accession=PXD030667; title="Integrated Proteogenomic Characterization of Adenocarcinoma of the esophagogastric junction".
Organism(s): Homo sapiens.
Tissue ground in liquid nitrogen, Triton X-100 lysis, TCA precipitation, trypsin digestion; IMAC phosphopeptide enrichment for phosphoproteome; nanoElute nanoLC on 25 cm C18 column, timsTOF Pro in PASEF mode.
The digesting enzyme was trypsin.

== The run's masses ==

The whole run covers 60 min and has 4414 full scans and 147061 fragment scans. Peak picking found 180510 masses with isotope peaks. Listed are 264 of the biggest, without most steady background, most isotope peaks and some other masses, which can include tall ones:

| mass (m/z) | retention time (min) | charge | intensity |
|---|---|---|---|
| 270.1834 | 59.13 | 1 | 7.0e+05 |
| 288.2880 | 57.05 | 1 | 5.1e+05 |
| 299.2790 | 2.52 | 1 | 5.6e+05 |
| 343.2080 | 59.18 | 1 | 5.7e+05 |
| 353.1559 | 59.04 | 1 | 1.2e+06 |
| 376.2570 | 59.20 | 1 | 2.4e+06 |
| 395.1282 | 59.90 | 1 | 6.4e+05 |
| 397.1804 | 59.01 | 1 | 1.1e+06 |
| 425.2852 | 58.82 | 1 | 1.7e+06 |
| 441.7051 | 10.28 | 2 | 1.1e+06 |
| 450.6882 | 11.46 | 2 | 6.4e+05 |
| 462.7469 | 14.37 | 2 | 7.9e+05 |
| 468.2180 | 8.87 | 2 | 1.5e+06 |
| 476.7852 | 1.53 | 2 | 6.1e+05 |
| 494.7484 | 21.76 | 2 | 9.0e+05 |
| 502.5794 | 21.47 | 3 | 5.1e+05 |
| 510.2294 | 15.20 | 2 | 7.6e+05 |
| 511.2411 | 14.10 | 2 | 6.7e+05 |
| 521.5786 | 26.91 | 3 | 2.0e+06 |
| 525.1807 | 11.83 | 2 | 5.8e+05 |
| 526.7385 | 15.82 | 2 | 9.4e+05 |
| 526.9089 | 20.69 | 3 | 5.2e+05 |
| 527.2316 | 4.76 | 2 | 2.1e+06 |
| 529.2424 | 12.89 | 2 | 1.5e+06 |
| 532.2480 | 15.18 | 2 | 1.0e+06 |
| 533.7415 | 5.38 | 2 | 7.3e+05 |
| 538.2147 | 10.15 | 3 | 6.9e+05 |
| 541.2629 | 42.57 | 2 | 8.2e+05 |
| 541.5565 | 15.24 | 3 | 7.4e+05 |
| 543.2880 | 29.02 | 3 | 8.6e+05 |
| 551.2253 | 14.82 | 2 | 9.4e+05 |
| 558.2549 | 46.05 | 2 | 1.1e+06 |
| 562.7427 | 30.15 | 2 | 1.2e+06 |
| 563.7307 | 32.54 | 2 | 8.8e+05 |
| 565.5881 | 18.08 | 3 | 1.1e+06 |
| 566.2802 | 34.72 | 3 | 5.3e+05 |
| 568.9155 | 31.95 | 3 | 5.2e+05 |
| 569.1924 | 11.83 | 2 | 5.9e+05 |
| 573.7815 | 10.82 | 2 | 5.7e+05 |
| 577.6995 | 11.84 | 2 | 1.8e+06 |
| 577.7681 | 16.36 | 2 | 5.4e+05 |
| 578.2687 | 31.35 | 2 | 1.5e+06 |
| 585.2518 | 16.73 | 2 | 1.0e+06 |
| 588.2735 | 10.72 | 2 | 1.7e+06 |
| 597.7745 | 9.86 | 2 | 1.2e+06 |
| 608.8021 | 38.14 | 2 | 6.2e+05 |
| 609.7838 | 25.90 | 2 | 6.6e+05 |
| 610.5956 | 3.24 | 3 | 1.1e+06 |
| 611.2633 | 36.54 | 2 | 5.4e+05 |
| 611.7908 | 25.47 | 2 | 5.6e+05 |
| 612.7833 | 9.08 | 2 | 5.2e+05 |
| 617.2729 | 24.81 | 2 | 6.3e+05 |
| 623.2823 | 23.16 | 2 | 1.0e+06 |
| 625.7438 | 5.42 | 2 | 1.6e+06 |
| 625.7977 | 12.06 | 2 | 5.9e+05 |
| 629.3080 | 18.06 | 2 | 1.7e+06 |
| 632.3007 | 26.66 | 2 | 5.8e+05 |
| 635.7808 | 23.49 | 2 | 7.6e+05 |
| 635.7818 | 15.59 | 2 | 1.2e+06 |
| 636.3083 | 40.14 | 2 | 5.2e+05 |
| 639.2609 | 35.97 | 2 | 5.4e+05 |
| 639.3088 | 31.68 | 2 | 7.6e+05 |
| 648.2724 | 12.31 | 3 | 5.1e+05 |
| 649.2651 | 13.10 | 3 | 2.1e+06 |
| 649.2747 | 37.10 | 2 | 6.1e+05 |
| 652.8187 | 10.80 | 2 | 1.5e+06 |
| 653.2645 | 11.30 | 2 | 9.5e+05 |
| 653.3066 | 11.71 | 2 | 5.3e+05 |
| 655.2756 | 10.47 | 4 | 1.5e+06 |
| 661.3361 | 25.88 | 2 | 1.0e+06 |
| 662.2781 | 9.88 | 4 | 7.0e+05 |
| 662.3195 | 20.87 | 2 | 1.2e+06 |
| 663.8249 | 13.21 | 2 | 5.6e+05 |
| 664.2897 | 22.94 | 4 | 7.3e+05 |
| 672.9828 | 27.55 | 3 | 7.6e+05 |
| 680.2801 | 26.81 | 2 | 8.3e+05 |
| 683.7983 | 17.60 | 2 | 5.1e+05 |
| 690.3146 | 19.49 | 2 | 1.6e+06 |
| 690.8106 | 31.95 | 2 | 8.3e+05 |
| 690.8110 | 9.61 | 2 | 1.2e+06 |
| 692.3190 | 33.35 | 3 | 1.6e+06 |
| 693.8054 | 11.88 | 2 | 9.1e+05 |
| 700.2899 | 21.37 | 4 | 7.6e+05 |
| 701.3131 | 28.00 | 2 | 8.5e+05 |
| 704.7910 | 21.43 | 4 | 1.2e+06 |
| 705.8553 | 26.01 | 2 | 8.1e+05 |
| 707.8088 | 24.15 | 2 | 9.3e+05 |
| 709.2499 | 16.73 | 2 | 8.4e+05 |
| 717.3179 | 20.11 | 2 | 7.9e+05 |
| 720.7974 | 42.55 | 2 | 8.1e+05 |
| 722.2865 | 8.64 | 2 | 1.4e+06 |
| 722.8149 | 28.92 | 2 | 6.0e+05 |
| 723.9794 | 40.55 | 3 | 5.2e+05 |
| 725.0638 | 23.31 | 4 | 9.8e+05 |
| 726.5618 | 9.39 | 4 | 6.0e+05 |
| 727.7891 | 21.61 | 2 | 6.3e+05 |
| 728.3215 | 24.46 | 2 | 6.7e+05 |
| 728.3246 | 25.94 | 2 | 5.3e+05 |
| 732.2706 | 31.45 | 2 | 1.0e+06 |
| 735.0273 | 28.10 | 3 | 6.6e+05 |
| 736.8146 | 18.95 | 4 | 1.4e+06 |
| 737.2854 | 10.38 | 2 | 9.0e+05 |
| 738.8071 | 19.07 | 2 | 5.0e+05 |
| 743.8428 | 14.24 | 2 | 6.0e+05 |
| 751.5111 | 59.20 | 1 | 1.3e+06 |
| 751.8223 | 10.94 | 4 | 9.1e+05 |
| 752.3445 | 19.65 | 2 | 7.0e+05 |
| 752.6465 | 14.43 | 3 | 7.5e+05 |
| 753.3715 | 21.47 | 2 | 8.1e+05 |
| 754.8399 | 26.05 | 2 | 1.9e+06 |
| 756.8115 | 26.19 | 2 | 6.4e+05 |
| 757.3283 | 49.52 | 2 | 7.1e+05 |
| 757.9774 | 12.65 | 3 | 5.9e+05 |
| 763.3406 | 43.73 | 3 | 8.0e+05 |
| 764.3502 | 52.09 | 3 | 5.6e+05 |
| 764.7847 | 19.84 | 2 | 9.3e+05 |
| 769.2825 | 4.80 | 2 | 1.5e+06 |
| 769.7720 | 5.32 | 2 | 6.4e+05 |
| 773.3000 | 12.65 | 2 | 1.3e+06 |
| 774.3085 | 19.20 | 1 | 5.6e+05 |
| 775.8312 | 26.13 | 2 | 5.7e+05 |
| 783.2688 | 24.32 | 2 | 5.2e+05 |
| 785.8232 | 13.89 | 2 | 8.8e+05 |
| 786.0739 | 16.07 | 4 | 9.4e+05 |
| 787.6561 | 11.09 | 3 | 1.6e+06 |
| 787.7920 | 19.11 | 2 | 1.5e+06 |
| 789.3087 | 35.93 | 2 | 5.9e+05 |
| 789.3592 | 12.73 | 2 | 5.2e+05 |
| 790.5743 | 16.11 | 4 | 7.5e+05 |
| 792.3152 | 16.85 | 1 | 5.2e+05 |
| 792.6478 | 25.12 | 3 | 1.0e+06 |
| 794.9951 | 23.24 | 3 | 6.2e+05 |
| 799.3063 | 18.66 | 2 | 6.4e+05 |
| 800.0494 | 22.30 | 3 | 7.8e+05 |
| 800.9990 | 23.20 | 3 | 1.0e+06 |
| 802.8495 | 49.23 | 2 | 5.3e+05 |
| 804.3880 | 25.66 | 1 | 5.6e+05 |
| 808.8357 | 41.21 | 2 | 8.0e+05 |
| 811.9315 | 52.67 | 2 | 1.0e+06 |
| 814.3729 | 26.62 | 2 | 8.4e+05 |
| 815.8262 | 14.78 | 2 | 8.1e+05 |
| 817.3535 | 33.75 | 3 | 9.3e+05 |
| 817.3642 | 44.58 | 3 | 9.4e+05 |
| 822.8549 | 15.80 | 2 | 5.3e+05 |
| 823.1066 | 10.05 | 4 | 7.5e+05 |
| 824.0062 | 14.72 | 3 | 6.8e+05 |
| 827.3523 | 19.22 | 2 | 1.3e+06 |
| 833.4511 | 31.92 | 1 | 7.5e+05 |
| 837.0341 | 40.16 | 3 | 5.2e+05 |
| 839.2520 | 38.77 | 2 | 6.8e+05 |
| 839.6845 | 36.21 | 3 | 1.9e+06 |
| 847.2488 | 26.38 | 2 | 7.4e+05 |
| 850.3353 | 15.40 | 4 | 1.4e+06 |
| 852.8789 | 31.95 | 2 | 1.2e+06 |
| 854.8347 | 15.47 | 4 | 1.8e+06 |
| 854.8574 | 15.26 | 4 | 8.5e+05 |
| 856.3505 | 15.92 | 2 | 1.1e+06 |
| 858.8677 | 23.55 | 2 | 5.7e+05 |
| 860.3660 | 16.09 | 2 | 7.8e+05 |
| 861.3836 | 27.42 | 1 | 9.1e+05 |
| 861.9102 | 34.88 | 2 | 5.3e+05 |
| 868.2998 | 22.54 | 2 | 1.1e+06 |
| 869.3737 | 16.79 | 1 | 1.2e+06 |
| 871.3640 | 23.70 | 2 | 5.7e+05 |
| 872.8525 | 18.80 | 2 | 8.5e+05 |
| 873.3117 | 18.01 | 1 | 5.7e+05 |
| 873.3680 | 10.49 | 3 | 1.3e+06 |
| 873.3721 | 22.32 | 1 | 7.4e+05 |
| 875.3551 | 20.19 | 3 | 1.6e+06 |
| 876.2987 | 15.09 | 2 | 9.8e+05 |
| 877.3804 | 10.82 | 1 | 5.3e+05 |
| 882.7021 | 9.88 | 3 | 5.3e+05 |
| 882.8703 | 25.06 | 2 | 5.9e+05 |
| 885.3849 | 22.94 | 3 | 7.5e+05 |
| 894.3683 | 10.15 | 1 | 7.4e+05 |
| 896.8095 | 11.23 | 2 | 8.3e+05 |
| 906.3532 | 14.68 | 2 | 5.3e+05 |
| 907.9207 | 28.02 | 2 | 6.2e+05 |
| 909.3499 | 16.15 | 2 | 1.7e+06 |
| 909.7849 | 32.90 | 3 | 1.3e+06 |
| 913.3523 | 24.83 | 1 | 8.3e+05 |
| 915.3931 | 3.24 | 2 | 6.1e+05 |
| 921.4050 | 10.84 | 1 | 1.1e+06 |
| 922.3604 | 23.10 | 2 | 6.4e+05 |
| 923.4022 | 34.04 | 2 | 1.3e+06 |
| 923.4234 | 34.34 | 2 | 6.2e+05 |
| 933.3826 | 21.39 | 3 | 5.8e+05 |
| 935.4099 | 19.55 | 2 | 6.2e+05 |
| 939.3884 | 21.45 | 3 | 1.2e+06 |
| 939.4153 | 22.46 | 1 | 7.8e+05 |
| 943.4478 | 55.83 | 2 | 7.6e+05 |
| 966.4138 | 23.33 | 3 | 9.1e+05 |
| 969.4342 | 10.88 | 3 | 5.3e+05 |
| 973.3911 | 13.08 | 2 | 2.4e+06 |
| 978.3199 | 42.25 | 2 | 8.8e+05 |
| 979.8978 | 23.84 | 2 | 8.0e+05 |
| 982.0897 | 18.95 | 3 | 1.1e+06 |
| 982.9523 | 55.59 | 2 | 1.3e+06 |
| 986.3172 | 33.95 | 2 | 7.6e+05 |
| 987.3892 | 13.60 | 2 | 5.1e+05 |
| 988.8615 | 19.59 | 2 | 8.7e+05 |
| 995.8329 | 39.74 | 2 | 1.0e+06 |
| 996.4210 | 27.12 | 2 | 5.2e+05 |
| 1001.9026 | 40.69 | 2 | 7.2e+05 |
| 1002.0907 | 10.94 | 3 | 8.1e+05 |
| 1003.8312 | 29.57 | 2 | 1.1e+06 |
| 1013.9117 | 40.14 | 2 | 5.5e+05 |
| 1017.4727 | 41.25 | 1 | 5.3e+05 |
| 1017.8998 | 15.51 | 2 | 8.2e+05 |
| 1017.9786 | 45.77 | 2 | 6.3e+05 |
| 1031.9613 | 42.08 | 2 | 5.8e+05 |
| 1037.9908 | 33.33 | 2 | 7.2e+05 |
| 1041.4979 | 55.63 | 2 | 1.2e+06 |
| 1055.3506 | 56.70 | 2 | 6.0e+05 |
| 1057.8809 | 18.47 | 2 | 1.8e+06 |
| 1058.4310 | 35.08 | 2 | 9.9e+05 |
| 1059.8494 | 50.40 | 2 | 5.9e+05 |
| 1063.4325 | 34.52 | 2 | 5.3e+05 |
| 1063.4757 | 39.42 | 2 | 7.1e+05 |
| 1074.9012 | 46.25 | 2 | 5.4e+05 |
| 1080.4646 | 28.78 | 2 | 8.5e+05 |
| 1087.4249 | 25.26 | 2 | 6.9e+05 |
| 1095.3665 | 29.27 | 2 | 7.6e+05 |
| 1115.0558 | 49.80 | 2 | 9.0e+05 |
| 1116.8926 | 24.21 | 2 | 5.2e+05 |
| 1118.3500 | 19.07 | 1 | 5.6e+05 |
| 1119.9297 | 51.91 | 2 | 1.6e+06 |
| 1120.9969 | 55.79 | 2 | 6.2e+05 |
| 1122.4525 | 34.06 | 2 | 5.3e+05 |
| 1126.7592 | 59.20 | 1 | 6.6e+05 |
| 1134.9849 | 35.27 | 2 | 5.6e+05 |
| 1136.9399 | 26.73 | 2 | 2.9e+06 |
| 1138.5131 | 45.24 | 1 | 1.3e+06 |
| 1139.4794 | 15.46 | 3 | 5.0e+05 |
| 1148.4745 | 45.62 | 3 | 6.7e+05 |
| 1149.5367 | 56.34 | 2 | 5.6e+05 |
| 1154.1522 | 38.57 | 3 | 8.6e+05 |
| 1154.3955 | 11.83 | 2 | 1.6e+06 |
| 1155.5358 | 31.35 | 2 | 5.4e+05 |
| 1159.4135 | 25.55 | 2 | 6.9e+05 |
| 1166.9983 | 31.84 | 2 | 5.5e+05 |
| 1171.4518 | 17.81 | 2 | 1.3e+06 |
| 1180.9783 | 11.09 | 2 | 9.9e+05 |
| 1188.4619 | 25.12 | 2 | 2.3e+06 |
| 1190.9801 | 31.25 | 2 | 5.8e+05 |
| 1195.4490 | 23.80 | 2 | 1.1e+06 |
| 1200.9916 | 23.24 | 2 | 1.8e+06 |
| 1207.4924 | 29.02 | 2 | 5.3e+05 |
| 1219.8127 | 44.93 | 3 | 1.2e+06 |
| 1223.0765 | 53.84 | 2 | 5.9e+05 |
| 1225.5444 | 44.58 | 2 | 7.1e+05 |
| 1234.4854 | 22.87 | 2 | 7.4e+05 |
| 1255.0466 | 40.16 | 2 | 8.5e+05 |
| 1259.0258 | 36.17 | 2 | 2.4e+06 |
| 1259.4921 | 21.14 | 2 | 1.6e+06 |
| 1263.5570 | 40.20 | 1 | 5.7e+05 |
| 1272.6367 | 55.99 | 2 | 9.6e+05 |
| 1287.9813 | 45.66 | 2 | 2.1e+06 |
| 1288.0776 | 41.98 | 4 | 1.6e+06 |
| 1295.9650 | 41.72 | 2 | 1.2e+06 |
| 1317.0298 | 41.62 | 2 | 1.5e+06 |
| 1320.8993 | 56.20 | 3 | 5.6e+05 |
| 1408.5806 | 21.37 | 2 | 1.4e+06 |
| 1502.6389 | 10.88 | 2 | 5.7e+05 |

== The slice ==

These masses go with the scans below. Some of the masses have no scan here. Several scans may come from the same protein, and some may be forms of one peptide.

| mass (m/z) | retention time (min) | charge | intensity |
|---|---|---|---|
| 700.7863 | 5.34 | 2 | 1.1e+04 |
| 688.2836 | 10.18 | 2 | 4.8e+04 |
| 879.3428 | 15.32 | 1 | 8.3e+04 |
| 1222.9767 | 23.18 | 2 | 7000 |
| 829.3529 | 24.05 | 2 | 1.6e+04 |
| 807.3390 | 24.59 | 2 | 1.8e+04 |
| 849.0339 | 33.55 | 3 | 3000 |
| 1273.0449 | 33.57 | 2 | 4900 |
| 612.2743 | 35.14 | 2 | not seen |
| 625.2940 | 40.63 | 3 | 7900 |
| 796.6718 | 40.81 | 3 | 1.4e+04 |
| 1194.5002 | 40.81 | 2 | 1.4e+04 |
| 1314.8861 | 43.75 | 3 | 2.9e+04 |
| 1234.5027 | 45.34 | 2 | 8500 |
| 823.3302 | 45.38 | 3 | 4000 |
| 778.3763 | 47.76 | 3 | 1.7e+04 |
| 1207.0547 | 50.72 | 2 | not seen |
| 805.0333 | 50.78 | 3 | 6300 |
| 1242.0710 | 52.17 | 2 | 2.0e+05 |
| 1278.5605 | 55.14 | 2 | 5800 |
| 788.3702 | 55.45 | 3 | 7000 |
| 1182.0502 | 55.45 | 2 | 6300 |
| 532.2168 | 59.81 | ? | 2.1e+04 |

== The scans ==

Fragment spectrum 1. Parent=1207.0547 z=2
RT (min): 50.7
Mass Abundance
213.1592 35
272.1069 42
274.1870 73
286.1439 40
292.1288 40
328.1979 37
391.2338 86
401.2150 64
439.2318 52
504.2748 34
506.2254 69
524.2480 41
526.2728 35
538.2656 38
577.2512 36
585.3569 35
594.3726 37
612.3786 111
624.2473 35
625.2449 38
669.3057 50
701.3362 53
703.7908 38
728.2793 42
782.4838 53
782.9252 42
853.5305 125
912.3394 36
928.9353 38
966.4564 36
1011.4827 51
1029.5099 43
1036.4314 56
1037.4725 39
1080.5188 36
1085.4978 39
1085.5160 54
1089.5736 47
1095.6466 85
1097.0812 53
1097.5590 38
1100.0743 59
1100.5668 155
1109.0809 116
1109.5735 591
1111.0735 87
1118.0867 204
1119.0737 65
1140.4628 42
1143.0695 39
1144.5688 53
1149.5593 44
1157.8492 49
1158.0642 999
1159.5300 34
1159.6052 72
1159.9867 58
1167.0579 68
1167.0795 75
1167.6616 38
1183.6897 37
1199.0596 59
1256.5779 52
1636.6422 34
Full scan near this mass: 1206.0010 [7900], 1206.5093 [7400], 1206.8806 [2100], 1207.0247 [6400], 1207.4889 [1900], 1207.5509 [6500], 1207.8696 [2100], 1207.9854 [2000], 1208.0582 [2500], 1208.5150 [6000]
Ranking:
1) GWRPSS[+79.9663]REDS[+79.9663]LEAGLPLQVR | 0.55
2) GWRPS[+79.9663]SREDS[+79.9663]LEAGLPLQVR | 0.30
Too few site-determining ions to place the modification firmly.
Assigned peaks under the best match: 274.1870 y_2 | 612.3786 y_5 | 782.4838 y_7 | 853.5305 y_8 | 1095.6466 y_10 | 1085.4978 y_18^2+ | 1036.4314 b_8 | 782.9252 y_14-H3PO4^2+ | 1158.0642 p-H3PO4^2+

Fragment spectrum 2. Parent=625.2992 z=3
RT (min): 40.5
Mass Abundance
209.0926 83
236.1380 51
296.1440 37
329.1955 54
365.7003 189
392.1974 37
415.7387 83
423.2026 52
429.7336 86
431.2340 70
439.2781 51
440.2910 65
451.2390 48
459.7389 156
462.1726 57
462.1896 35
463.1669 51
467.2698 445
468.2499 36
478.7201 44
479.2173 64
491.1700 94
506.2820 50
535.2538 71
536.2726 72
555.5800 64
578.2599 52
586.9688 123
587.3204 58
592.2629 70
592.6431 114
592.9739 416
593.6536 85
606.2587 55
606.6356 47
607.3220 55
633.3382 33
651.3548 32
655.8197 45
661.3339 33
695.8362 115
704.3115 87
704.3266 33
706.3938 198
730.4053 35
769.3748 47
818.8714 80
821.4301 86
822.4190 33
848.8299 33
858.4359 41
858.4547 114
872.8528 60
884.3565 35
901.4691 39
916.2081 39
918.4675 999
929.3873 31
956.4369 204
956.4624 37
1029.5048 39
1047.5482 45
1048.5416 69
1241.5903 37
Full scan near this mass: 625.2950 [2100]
Ranking:
1) RGPGVPS[+79.9663]PQPDVTMLSR | 0.99
Assigned peaks: 506.2820 y_4 | 607.3220 y_5 | 706.3938 y_6 | 821.4301 y_7 | 918.4675 y_8 | 459.7389 y_8^2+ | 704.3266 y_12^2+ | 467.2698 b_5 | 956.4369 b_9 | 478.7201 b_9^2+ | 1029.5048 y_9-NH3 | 633.3382 b_7-H3PO4 | 730.4053 b_8-H3PO4 | 365.7003 b_8-H3PO4^2+ | 858.4547 b_9-H3PO4 | 429.7336 b_9-H3PO4^2+ | 439.2781 a_5 | 592.6431 p-H3PO4^3+

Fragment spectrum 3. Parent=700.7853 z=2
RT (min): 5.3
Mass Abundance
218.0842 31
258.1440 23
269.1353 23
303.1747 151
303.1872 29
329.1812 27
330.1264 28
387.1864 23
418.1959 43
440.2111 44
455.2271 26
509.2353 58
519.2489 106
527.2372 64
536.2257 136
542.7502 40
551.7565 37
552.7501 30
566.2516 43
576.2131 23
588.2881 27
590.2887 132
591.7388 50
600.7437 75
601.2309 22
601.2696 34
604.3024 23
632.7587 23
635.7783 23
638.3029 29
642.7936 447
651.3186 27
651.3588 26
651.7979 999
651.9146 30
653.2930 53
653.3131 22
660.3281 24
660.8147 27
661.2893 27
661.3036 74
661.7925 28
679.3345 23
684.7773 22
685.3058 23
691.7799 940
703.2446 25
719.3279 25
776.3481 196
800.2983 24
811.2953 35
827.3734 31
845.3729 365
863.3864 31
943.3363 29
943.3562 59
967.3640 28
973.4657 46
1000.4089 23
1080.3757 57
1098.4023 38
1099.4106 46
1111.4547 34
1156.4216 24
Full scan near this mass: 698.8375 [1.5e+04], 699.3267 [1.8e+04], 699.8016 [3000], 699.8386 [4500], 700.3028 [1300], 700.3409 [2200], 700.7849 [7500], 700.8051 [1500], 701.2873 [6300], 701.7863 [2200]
Ranking:
1) EAEKS[+79.9663]GEATDGAR | 0.99
Assigned peaks: 303.1747 y_3 | 418.1959 y_4 | 519.2489 y_5 | 590.2887 y_6 | 719.3279 y_7 | 776.3481 y_8 | 943.3562 y_9 | 536.2257 y_10^2+ | 600.7437 y_11^2+ | 330.1264 b_3 | 811.2953 b_7 | 1098.4023 b_10 | 845.3729 y_9-H3PO4 | 973.4657 y_10-H3PO4 | 551.7565 y_11-H3PO4^2+ | 591.7388 y_11-H2O^2+ | 440.2111 b_4-H2O | 527.2372 b_5-H3PO4 | 1000.4089 b_10-H3PO4 | 1080.3757 b_10-H2O | 651.7979 p-H3PO4^2+ | 691.7799 p-H2O^2+ | 258.1440 internal EK | 329.1812 internal AEK | 1099.4106 b_10 M+1

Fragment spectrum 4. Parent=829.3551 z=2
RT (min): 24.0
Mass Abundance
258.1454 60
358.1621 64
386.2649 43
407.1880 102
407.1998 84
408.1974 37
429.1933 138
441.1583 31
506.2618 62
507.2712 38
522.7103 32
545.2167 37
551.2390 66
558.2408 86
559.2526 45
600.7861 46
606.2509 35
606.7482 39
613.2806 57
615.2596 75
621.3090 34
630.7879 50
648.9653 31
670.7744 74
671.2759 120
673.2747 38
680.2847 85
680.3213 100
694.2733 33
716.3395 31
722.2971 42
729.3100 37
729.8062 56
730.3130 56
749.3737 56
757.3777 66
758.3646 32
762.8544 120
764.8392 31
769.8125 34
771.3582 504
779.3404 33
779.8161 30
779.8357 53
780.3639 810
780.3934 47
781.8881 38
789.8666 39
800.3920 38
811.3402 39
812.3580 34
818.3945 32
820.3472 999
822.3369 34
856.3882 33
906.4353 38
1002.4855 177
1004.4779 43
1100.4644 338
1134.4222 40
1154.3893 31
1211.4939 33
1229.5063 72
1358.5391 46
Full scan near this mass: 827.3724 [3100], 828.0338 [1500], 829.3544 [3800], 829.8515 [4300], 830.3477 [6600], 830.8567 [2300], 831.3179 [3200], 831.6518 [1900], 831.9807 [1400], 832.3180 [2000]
Ranking:
1) EAVEEPSS[+79.9663]KDVMEK | 0.65
2) EAVEEPS[+79.9663]SKDVMEK | 0.35
Too few site-determining ions to place the modification firmly.
Assigned peaks under the best match: 407.1998 y_3 | 506.2618 y_4 | 749.3737 y_6 | 1100.4644 y_9 | 1229.5063 y_10 | 615.2596 y_10^2+ | 1358.5391 y_11 | 729.3100 y_12^2+ | 764.8392 y_13^2+ | 429.1933 b_4 | 558.2408 b_5 | 258.1454 y_2-H2O | 818.3945 y_7-H3PO4 | 1002.4855 y_9-H3PO4 | 1211.4939 y_10-H2O | 606.2509 y_10-H2O^2+ | 606.7482 y_10-NH3^2+ | 630.7879 y_11-H3PO4^2+ | 670.7744 y_11-H2O^2+ | 671.2759 y_11-NH3^2+ | 680.3213 y_12-H3PO4^2+ | 811.3402 b_8-H3PO4 | 1134.4222 b_10-H2O | 780.3639 p-H3PO4^2+ | 820.3472 p-H2O^2+ | 358.1621 internal VEE | 694.2733 internal PSS[+79.9663]KDV | 729.8062 y_12^2+ M+1 | 730.3130 y_12^2+ M+2

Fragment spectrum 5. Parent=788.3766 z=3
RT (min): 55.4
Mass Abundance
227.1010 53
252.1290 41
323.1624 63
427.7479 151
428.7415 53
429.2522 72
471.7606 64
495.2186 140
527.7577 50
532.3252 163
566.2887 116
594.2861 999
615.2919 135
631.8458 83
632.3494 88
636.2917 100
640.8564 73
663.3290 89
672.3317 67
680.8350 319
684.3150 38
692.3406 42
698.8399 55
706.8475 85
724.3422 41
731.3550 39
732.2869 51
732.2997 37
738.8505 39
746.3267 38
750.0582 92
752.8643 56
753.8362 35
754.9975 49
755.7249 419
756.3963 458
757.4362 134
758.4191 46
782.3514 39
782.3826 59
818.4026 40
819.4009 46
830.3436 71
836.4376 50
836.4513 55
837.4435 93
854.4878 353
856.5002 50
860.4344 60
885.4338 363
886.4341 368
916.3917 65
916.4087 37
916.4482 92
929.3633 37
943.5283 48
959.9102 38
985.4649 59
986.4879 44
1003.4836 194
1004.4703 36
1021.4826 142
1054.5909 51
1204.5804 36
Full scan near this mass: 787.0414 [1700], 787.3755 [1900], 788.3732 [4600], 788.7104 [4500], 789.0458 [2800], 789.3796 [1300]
Ranking:
1) HEDLVPPAGSPELS[+79.9663]PPQPLFR | 0.99
Assigned peaks: 532.3252 y_4 | 757.4362 y_6 | 854.4878 y_7 | 427.7479 y_7^2+ | 1021.4826 y_8 | 680.8350 y_11^2+ | 724.3422 y_12^2+ | 752.8643 y_13^2+ | 885.4338 y_16^2+ | 495.2186 b_4 | 594.2861 b_5 | 916.4482 b_9 | 1003.4836 b_10 | 615.2919 b_12^2+ | 916.4087 b_17^2+ | 631.8458 y_11-H3PO4^2+ | 836.4513 y_16-H3PO4^2+ | 985.4649 b_10-H2O | 746.3267 b_14-H2O^2+ | 566.2887 a_5 | 755.7249 p-H3PO4^3+ | 782.3826 p-H2O^3+ | 227.1010 internal PE | 632.3494 y_11-H3PO4^2+ M+1

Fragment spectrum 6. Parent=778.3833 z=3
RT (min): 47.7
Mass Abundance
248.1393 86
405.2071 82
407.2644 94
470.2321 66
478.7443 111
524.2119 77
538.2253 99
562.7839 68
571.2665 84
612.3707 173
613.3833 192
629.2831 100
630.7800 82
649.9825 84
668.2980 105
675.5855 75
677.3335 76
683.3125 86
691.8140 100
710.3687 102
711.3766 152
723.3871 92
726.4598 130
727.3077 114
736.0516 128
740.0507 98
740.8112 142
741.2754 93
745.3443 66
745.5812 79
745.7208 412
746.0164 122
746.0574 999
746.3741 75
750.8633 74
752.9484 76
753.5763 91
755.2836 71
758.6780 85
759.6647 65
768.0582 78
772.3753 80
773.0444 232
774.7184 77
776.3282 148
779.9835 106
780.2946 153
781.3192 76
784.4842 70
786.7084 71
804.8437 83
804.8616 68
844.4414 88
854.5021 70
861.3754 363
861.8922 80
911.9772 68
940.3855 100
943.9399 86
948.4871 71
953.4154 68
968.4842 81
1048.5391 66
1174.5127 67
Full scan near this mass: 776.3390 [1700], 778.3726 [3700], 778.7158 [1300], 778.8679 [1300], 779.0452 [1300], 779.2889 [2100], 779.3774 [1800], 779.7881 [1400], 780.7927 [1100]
Ranking:
1) GWRPS[+79.9663]SREDSLEAGLPLQVR | 0.35
2) GWRPSS[+79.9663]REDSLEAGLPLQVR | 0.30
3) GWRPSSREDS[+79.9663]LEAGLPLQVR | 0.25
Too few site-determining ions to place the modification firmly.
Assigned peaks under the best match: 612.3707 y_5 | 740.8112 b_12^2+ | 776.3282 b_13^2+ | 804.8437 b_14^2+ | 861.3754 b_15^2+ | 405.2071 b_7-H3PO4^2+ | 691.8140 b_12-H3PO4^2+ | 745.7208 p-H3PO4^3+ | 772.3753 p-H2O^3+ | 746.0574 p-H3PO4^3+ M+1

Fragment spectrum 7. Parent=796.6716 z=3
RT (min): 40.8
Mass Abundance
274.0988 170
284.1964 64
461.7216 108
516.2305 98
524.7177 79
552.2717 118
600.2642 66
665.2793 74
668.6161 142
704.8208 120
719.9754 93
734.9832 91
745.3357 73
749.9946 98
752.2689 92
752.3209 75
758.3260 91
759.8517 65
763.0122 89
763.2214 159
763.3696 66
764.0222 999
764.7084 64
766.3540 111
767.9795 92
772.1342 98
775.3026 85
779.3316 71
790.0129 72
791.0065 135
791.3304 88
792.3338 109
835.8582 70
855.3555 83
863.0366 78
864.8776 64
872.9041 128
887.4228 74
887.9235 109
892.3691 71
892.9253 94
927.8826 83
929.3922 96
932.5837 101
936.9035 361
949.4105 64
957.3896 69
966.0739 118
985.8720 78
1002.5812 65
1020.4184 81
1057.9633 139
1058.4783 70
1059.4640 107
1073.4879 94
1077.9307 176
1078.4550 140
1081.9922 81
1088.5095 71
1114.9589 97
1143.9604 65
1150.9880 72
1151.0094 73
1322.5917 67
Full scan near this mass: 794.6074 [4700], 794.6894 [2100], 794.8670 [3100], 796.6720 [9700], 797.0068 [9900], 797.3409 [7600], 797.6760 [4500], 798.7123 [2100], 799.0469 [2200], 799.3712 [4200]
Ranking:
1) SGELEQEEERLS[+79.9663]KEWEDSK | 0.70
2) SGELEQEEERLSKEWEDS[+79.9663]K | 0.15
Too few site-determining ions to place the modification firmly.
Assigned peaks under the best match: 936.9035 y_14^2+ | 1057.9633 y_16^2+ | 1151.0094 y_18^2+ | 274.0988 b_3 | 516.2305 b_5 | 1020.4184 b_16^2+ | 1077.9307 b_17^2+ | 552.2717 y_9-H3PO4^2+ | 887.9235 y_14-H3PO4^2+ | 927.8826 y_14-H2O^2+ | 1073.4879 y_17-H3PO4^2+ | 764.0222 p-H3PO4^3+ | 791.0065 p-NH3^3+

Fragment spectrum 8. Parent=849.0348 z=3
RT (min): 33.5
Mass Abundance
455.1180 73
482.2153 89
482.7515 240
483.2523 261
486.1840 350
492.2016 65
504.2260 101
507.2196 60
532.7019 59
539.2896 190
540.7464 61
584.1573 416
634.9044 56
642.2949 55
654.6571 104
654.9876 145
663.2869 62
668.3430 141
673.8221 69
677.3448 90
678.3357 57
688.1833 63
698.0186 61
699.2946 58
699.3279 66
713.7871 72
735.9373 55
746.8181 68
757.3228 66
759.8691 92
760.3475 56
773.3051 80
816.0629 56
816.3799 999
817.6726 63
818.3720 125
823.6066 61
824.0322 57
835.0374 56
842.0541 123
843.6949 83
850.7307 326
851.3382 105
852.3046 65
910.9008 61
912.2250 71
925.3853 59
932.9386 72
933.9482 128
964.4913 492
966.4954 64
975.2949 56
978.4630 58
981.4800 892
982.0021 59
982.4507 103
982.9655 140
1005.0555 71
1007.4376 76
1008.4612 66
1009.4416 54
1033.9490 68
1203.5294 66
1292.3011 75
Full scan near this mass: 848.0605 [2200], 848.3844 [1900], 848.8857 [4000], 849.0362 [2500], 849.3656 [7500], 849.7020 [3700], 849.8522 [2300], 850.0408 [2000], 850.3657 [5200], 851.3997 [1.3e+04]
Ranking:
1) AS[+79.9663]TDEPPADTQGMSIPAQPHASTR | 0.65
2) AST[+79.9663]DEPPADTQGMSIPAQPHASTR | 0.25
Too few site-determining ions to place the modification firmly.
Assigned peaks under the best match: 668.3430 y_6 | 964.4913 y_9 | 482.7515 y_9^2+ | 539.2896 y_10^2+ | 932.9386 y_18^2+ | 981.4800 y_19^2+ | 455.1180 b_4 | 584.1573 b_5 | 486.1840 b_5-H3PO4 | 1007.4376 b_20-H3PO4^2+ | 816.3799 p-H3PO4^3+ | 483.2523 y_9^2+ M+1

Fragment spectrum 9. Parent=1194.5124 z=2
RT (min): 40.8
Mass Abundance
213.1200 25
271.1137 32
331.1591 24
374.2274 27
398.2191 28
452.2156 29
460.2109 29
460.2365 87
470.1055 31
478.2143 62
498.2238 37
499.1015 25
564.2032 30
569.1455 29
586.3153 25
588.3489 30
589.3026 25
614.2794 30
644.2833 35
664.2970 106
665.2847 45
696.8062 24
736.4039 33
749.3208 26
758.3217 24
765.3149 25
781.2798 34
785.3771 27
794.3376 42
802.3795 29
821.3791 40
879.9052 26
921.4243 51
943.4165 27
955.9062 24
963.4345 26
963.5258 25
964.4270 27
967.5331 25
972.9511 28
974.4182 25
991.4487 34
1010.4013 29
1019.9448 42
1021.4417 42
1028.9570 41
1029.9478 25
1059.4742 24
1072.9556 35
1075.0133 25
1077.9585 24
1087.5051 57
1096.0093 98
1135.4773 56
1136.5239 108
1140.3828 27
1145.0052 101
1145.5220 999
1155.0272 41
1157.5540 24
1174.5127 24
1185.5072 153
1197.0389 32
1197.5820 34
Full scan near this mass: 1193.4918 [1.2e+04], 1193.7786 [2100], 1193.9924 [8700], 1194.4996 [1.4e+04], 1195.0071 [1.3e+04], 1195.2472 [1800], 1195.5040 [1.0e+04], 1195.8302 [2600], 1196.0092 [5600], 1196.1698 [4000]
Ranking:
1) SGELEQEEERLS[+79.9663]KEWEDSK | 0.75
2) S[+79.9663]GELEQEEERLSKEWEDSK | 0.15
Too few site-determining ions to place the modification firmly.
Assigned peaks under the best match: 478.2143 y_4 | 664.2970 y_5 | 921.4243 y_7 | 644.2833 b_6 | 955.9062 b_15^2+ | 1077.9585 b_17^2+ | 331.1591 y_3-H2O | 460.2109 y_4-H2O | 498.2238 b_5-H2O | 1028.9570 b_17-H3PO4^2+ | 1145.5220 p-H3PO4^2+ | 1185.5072 p-H2O^2+

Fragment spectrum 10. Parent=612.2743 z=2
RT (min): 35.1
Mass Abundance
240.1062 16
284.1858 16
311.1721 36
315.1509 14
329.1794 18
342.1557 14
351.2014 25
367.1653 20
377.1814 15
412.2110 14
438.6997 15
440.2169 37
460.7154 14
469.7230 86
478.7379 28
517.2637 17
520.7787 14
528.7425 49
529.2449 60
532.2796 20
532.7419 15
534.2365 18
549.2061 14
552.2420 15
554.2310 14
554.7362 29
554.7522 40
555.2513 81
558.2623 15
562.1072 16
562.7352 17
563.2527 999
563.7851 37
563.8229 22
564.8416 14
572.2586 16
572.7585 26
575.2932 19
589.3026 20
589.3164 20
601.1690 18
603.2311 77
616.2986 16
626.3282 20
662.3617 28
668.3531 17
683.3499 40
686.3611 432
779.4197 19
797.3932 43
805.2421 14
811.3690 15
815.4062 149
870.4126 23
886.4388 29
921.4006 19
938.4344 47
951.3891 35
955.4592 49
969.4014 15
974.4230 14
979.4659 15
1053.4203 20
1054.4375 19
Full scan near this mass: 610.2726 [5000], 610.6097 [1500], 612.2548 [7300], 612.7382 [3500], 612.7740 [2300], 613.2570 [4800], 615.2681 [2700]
Ranking:
1) GLS[+79.9663]AEPGWQAK | 0.99
Assigned peaks: 532.2796 y_4 | 589.3026 y_5 | 686.3611 y_6 | 815.4062 y_7 | 886.4388 y_8 | 1053.4203 y_9 | 329.1794 y_3-NH3 | 797.3932 y_7-H2O | 955.4592 y_9-H3PO4 | 311.1721 b_4-H3PO4 | 440.2169 b_5-H3PO4 | 979.4659 b_10-H3PO4

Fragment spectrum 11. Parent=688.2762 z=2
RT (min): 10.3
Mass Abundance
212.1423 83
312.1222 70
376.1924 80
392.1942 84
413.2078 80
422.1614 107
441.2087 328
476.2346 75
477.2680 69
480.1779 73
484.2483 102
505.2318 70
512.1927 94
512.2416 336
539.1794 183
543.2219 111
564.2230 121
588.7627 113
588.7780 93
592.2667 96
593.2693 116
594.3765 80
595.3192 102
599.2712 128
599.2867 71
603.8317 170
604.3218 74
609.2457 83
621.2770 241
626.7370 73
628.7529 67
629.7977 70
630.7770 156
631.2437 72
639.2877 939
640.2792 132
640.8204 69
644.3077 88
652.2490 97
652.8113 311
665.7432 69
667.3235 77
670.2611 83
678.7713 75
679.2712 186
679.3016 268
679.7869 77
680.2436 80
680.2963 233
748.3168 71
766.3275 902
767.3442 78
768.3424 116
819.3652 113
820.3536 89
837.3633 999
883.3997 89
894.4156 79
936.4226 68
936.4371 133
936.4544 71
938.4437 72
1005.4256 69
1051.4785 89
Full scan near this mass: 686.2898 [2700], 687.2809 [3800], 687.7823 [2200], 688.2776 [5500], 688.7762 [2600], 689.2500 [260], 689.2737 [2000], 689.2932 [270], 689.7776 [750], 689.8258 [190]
Ranking:
1) TGS[+79.9663]GGVASSSESNR | 0.90
2) T[+79.9663]GSGGVASSSESNR | 0.10
Too few site-determining ions to place the modification firmly.
Assigned peaks under the best match: 376.1924 y_3 | 505.2318 y_4 | 592.2667 y_5 | 679.3016 y_6 | 766.3275 y_7 | 837.3633 y_8 | 936.4371 y_9 | 609.2457 y_12^2+ | 539.1794 b_6 | 748.3168 y_7-H2O | 819.3652 y_8-H2O | 820.3536 y_8-NH3 | 588.7627 y_13-H3PO4^2+ | 628.7529 y_13-H2O^2+ | 441.2087 b_6-H3PO4 | 512.2416 b_7-H3PO4 | 599.2712 b_8-H3PO4 | 639.2877 p-H3PO4^2+ | 679.2712 p-H2O^2+

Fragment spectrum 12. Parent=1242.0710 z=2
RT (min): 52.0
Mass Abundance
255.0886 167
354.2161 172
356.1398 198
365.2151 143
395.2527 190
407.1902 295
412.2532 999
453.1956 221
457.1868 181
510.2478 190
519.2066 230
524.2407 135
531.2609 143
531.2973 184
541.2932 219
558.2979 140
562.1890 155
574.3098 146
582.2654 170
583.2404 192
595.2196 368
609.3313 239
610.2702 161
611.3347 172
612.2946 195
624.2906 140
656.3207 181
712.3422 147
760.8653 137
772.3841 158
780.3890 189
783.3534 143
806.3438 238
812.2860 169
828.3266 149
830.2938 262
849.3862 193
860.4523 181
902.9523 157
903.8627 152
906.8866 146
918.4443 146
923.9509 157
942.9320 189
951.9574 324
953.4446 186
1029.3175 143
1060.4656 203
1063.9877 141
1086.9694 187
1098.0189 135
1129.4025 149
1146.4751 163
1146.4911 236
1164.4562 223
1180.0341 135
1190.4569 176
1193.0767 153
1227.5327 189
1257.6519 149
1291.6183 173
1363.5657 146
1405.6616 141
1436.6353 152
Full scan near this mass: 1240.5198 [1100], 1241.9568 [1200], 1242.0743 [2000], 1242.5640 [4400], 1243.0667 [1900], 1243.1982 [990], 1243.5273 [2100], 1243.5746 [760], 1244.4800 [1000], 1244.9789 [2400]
Ranking:
1) EPPEEPGLSQEGAMLLS[+79.9663]PEPPAK | 0.60
Assigned peaks: 412.2532 y_4 | 541.2932 y_5 | 918.4443 y_8 | 453.1956 b_4 | 849.3862 b_8 | 942.9320 y_18-NH3^2+ | 1193.0767 p-H3PO4^2+

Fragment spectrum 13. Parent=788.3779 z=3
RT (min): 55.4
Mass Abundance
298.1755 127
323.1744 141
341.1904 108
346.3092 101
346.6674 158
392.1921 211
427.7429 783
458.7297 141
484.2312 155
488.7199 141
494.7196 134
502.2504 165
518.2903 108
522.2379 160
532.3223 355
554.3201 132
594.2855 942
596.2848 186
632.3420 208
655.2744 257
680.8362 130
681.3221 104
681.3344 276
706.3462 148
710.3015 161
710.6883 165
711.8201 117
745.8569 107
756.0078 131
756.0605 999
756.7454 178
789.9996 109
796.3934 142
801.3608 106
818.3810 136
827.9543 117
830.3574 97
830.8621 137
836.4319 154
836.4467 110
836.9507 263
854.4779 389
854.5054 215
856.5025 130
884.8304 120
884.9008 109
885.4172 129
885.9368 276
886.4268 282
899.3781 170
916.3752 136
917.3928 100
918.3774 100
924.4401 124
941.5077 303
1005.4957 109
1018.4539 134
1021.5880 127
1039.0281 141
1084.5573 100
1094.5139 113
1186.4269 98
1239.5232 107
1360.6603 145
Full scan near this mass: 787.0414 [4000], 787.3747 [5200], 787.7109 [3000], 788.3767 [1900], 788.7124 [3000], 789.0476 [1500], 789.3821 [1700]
The same precursor as scan 5 and at about the same time. A modification may sit on another residue here, which would move the fragments between the two sites. Recurring here: that scan's b_5, y_4, y_7, y_7^2+ and y_16^2+.
Ranking:
1) HEDLVPPAGS[+79.9663]PELSPPQPLFR | 0.70
Assigned peaks: 532.3223 y_4 | 854.4779 y_7 | 427.7429 y_7^2+ | 941.5077 y_8 | 885.4172 y_16^2+ | 594.2855 b_5 | 458.7297 b_9^2+ | 655.2744 b_12^2+ | 711.8201 b_13^2+ | 632.3420 y_11-NH3^2+ | 836.4467 y_16-H3PO4^2+ | 706.3462 b_14-H3PO4^2+ | 298.1755 internal LSP

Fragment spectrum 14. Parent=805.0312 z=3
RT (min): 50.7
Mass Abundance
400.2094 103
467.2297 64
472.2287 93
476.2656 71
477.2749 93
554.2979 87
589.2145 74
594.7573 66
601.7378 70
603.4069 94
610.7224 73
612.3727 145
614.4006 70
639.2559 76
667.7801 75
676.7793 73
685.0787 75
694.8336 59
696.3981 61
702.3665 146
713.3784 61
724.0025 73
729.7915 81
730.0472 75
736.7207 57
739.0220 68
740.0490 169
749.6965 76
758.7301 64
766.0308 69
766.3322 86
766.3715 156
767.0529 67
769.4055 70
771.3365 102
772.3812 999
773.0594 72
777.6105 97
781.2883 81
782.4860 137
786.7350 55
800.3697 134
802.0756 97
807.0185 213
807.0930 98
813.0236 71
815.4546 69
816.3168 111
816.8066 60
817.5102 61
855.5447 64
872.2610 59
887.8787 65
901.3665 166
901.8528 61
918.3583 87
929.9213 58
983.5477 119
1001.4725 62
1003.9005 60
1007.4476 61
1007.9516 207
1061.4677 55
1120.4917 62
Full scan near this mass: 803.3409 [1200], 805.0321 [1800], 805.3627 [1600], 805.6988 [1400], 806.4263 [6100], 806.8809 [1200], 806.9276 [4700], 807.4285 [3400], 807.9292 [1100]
Ranking:
1) GWRPS[+79.9663]S[+79.9663]REDSLEAGLPLQVR | 0.20
2) GWRPSS[+79.9663]REDS[+79.9663]LEAGLPLQVR | 0.20
3) GWRPS[+79.9663]SREDS[+79.9663]LEAGLPLQVR | 0.20
Too few site-determining ions to place the modification firmly.
Assigned peaks under the best match: 612.3727 y_5 | 782.4860 y_7 | 1007.4476 y_17^2+ | 724.0025 y_18^3+ | 400.2094 b_3 | 816.3168 b_13^2+ | 901.3665 b_15^2+ | 1061.4677 b_18-H2O^2+ | 772.3812 p-H3PO4^3+

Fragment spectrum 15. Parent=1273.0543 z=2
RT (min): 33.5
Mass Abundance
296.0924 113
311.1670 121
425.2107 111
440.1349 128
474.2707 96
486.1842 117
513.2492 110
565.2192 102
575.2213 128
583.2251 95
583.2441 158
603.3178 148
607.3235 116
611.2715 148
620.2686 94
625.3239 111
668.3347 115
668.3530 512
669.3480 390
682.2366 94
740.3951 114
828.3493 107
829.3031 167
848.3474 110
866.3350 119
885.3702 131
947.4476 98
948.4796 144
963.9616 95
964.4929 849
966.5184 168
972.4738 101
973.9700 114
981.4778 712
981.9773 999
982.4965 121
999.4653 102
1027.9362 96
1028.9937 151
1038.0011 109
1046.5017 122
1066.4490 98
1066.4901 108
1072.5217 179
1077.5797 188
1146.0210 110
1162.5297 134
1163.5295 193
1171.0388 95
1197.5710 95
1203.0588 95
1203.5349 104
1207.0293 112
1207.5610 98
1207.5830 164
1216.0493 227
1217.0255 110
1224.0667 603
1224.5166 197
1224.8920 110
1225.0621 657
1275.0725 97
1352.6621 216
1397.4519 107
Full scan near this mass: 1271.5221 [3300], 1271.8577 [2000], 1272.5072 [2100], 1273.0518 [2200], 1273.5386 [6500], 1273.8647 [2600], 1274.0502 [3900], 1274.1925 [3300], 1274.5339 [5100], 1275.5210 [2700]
Ranking:
1) AS[+79.9663]TDEPPADTQGMSIPAQPHASTR | 0.45
2) AST[+79.9663]DEPPADTQGMSIPAQPHASTR | 0.35
Too few site-determining ions to place the modification firmly.
Assigned peaks under the best match: 668.3530 y_6 | 964.4929 y_9 | 1077.5797 y_10 | 1352.6621 y_13 | 981.4778 y_19^2+ | 668.3347 y_13-NH3^2+ | 972.4738 y_19-H2O^2+ | 486.1842 b_5-H3PO4 | 583.2441 b_6-H3PO4 | 1224.0667 p-H3PO4^2+ | 981.9773 y_19^2+ M+1

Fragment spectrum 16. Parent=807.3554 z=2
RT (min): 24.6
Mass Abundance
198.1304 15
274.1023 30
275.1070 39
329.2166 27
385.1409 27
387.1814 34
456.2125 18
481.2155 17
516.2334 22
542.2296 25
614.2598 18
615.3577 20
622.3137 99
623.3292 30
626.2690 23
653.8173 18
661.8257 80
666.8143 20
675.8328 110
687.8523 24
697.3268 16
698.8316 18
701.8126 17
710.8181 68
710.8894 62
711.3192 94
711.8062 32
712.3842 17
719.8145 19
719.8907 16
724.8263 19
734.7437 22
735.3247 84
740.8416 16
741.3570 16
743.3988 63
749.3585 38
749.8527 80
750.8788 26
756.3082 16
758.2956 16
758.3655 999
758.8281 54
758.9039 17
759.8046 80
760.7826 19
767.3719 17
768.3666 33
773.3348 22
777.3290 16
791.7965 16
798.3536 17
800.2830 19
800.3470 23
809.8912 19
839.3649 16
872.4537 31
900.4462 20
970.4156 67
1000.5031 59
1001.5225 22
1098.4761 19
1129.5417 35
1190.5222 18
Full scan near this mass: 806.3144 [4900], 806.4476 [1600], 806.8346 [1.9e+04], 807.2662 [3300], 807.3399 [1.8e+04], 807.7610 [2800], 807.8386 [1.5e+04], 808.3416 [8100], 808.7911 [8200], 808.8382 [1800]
Ranking:
1) SGELEQEEERLS[+79.9663]K | 0.99
Assigned peaks: 970.4156 y_7 | 1098.4761 y_8 | 614.2598 y_9^2+ | 735.3247 y_11^2+ | 274.1023 b_3 | 387.1814 b_4 | 516.2334 b_5 | 773.3348 b_7 | 329.2166 y_3-H3PO4 | 743.3988 y_6-H3PO4 | 872.4537 y_7-H3PO4 | 1000.5031 y_8-H3PO4 | 1129.5417 y_9-H3PO4 | 626.2690 b_6-H2O | 756.3082 b_7-NH3 | 758.3655 p-H3PO4^2+ | 798.3536 p-H2O^2+

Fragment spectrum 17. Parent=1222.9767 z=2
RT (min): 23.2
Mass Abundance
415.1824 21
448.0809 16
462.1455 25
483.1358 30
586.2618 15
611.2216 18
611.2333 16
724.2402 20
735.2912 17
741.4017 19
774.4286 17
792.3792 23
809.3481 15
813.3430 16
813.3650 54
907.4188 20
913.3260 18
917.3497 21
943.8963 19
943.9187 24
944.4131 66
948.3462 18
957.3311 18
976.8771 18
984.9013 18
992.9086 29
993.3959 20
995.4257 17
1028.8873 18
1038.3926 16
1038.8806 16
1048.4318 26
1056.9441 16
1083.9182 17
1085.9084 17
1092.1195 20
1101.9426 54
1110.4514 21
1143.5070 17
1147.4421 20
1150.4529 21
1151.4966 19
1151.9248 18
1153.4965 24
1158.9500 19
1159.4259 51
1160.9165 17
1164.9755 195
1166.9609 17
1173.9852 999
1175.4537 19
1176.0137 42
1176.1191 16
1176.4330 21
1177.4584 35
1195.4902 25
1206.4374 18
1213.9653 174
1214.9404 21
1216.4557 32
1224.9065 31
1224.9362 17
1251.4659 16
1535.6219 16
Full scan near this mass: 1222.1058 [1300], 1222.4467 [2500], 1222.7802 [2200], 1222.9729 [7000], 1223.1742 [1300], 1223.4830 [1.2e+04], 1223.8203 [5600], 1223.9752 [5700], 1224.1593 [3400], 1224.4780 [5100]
Ranking: no reliable match

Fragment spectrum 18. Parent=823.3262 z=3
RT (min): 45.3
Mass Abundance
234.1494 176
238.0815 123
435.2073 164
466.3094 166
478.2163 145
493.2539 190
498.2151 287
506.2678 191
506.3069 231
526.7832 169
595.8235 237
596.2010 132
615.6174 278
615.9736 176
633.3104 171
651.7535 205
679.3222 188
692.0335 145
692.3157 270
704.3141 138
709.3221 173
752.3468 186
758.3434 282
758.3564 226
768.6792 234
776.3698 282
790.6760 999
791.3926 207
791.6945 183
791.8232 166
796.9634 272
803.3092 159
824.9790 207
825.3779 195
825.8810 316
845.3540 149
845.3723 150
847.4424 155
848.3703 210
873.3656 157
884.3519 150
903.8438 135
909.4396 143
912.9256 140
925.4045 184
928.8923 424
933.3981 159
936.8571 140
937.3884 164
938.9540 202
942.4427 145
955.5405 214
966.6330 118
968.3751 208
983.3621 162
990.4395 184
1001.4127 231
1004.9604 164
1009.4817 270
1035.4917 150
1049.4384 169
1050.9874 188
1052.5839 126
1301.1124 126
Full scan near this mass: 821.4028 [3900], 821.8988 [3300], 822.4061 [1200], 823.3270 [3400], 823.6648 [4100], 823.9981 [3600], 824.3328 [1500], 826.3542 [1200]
Ranking:
1) S[+79.9663]GELEQEEERLS[+79.9663]KEWEDSK | 0.85
Assigned peaks: 234.1494 y_2 | 478.2163 y_4 | 679.3222 y_10^2+ | 1001.4127 y_15^2+ | 596.2010 b_5 | 990.4395 y_8-H3PO4 | 1049.4384 y_16-NH3^2+ | 498.2151 b_5-H3PO4 | 884.3519 b_8-H3PO4 | 790.6760 p-H3PO4^3+

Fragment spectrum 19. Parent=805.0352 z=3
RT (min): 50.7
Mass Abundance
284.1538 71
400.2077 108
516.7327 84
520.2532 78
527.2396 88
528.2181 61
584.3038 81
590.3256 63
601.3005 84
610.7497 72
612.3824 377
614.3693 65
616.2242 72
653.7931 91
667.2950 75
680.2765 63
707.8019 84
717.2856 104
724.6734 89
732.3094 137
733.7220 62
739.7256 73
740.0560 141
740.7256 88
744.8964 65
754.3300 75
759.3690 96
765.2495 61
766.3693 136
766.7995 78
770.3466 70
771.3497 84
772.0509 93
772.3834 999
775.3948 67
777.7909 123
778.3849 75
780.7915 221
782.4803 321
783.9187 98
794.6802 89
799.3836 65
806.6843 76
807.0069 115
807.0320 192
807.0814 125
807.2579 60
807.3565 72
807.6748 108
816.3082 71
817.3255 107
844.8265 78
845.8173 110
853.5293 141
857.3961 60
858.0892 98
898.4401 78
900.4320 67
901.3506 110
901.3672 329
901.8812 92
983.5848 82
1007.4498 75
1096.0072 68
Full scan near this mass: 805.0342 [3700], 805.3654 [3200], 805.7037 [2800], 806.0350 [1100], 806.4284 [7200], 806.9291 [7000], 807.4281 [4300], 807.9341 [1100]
Ranking:
1) GWRPSS[+79.9663]REDS[+79.9663]LEAGLPLQVR | 0.35
2) GWRPS[+79.9663]SREDS[+79.9663]LEAGLPLQVR | 0.30
3) GWRPS[+79.9663]S[+79.9663]REDSLEAGLPLQVR | 0.25
Too few site-determining ions to place the modification firmly.
Assigned peaks under the best match: 612.3824 y_5 | 782.4803 y_7 | 853.5293 y_8 | 1007.4498 y_17^2+ | 400.2077 b_3 | 584.3038 b_5 | 780.7915 b_12^2+ | 816.3082 b_13^2+ | 844.8265 b_14^2+ | 901.3672 b_15^2+ | 527.2396 b_9-H3PO4^2+ | 610.7497 b_10-H3PO4^2+ | 667.2950 b_11-H3PO4^2+ | 772.3834 p-H3PO4^3+

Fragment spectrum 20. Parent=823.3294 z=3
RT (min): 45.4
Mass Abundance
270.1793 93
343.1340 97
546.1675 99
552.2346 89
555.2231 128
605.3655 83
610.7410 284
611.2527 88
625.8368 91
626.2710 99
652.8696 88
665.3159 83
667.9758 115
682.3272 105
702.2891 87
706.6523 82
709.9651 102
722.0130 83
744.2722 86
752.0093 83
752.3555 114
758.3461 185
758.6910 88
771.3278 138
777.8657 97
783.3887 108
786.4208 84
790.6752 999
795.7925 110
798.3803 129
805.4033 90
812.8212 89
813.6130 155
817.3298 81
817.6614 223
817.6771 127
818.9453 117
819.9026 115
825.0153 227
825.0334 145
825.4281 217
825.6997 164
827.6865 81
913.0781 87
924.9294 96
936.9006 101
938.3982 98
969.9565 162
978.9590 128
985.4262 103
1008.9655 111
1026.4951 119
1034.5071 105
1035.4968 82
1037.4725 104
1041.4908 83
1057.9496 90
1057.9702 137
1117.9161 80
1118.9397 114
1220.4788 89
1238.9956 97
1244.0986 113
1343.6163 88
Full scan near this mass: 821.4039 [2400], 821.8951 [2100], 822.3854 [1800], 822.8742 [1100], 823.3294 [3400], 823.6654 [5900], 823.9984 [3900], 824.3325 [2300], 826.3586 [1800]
Ranking:
1) S[+79.9663]GELEQEEERLSKEWEDS[+79.9663]K | 0.30
2) S[+79.9663]GELEQEEERLS[+79.9663]KEWEDSK | 0.25
Too few site-determining ions to place the modification firmly.
Assigned peaks under the best match: 744.2722 y_5 | 936.9006 y_14^2+ | 1057.9702 y_16^2+ | 1008.9655 y_16-H3PO4^2+ | 626.2710 b_6-H3PO4 | 790.6752 p-H3PO4^3+ | 817.3298 p-H2O^3+ | 817.6614 p-NH3^3+

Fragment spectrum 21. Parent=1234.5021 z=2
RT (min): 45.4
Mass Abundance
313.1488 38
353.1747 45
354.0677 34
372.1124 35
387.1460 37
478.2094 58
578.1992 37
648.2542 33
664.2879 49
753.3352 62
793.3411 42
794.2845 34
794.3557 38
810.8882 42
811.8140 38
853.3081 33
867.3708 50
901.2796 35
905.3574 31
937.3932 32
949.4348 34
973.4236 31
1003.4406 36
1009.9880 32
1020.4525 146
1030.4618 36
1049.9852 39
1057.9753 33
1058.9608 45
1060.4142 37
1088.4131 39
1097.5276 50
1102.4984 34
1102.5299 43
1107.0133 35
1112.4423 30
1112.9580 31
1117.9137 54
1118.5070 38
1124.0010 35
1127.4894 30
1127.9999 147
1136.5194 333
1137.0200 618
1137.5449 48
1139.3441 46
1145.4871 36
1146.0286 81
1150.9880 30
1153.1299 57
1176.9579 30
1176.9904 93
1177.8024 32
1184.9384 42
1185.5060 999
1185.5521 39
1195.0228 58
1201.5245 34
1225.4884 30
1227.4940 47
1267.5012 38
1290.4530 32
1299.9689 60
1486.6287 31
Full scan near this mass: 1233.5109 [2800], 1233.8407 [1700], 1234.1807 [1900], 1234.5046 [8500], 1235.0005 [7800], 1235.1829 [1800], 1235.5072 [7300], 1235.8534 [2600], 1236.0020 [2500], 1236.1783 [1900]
Ranking:
1) S[+79.9663]GELEQEEERLS[+79.9663]KEWEDSK | 0.99
Assigned peaks: 478.2094 y_4 | 664.2879 y_5 | 793.3411 y_6 | 1088.4131 y_8 | 1201.5245 y_9 | 1486.6287 y_11 | 1057.9753 y_16^2+ | 1150.9880 y_18^2+ | 354.0677 b_3 | 853.3081 b_7 | 1267.5012 b_10 | 1060.4142 b_16^2+ | 1117.9137 b_17^2+ | 1112.4423 b_18-H3PO4^2+ | 1185.5060 p-H3PO4^2+ | 1225.4884 p-H2O^2+ | 387.1460 internal EQE

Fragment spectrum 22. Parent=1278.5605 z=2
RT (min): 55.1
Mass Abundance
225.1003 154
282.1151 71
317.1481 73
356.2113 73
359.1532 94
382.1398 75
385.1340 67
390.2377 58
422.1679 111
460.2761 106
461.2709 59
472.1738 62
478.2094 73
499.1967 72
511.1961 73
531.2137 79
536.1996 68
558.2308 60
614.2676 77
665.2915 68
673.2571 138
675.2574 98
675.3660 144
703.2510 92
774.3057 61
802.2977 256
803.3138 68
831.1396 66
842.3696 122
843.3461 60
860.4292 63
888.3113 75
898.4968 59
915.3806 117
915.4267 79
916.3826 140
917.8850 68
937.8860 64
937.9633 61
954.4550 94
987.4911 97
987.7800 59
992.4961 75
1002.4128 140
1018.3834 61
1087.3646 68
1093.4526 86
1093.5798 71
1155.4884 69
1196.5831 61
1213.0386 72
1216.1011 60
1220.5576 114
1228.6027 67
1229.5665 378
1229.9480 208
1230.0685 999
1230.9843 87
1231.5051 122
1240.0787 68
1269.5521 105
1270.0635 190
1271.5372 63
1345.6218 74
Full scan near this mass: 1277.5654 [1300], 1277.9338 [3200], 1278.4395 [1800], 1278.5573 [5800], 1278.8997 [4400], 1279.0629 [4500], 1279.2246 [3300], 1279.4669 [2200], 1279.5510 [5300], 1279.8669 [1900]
Ranking:
1) HSGFEDELSEVLENQS[+79.9663]SQAELK | 0.95
Assigned peaks: 460.2761 y_4 | 675.3660 y_6 | 842.3696 y_7 | 225.1003 b_2 | 282.1151 b_3 | 558.2308 b_5 | 673.2571 b_6 | 802.2977 b_7 | 915.3806 b_8 | 1002.4128 b_9 | 1228.6027 y_11-H3PO4 | 774.3057 a_7 | 1229.5665 p-H3PO4^2+ | 1269.5521 p-H2O^2+ | 1230.0685 p-H3PO4^2+ M+1 | 1270.0635 p-H2O^2+ M+1

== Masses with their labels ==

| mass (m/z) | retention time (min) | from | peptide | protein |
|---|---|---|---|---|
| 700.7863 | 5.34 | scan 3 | EAEKS[+79.9663]GEATDGAR | CHGA |
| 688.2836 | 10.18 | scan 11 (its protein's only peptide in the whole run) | TGS[+79.9663]GGVASSSESNR (site uncertain) | SF3A2 (rests on one peptide) |
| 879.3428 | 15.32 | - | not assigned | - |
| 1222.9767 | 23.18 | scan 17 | not assigned | - |
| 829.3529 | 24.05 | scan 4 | EAVEEPSS[+79.9663]KDVMEK (site uncertain) | CHGA |
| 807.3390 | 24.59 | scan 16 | SGELEQEEERLS[+79.9663]K | CHGA |
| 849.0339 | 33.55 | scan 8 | AS[+79.9663]TDEPPADTQGMSIPAQPHASTR (site uncertain) | SETD1B |
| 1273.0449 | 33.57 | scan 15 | AS[+79.9663]TDEPPADTQGMSIPAQPHASTR (site uncertain) | SETD1B |
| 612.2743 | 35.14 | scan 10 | GLS[+79.9663]AEPGWQAK | CHGA |
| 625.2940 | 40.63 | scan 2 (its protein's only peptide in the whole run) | RGPGVPS[+79.9663]PQPDVTMLSR | BLOC1S1 (rests on one peptide) |
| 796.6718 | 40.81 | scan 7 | SGELEQEEERLS[+79.9663]KEWEDSK (site uncertain) | CHGA |
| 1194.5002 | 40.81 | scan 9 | SGELEQEEERLS[+79.9663]KEWEDSK (site uncertain) | CHGA |
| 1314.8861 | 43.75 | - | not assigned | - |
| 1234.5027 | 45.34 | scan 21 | S[+79.9663]GELEQEEERLS[+79.9663]KEWEDSK | CHGA |
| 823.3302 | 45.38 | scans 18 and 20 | S[+79.9663]GELEQEEERLS[+79.9663]KEWEDSK | CHGA |
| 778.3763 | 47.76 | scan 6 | GWRPS[+79.9663]SREDSLEAGLPLQVR (site uncertain) | CHGA |
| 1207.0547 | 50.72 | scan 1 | GWRPSS[+79.9663]REDS[+79.9663]LEAGLPLQVR (site uncertain) | CHGA |
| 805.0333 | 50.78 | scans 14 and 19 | GWRPSS[+79.9663]REDS[+79.9663]LEAGLPLQVR (site uncertain) | CHGA |
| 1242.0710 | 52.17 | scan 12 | EPPEEPGLSQEGAMLLS[+79.9663]PEPPAK (uncertain) | SETD1B, if the peptide is right |
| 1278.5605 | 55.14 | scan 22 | HSGFEDELSEVLENQS[+79.9663]SQAELK | CHGA |
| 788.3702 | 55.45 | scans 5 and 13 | HEDLVPPAGSPELS[+79.9663]PPQPLFR | SETD1B |
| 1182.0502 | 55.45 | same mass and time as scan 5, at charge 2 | HEDLVPPAGSPELS[+79.9663]PPQPLFR | SETD1B |
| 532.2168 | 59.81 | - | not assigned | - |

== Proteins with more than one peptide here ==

- Scans 1, 3, 4, 6, 7, 9, 10, 16, 18, 19, 21 and 22: 7 peptides of Chromogranin-A (CHGA, P10645). These scans cover residues 97-132, 138-150, 216-226, 322-340 and 393-412 of its 457 residues. Scans 14 and 20 may belong here too.
- Scans 5, 8 and 15: 2 peptides of Histone-lysine N-methyltransferase SETD1B (SETD1B, Q9UPS6). These scans cover residues 1650-1670 and 1769-1792 of its 1966 residues. Scans 12 and 13 may belong here too.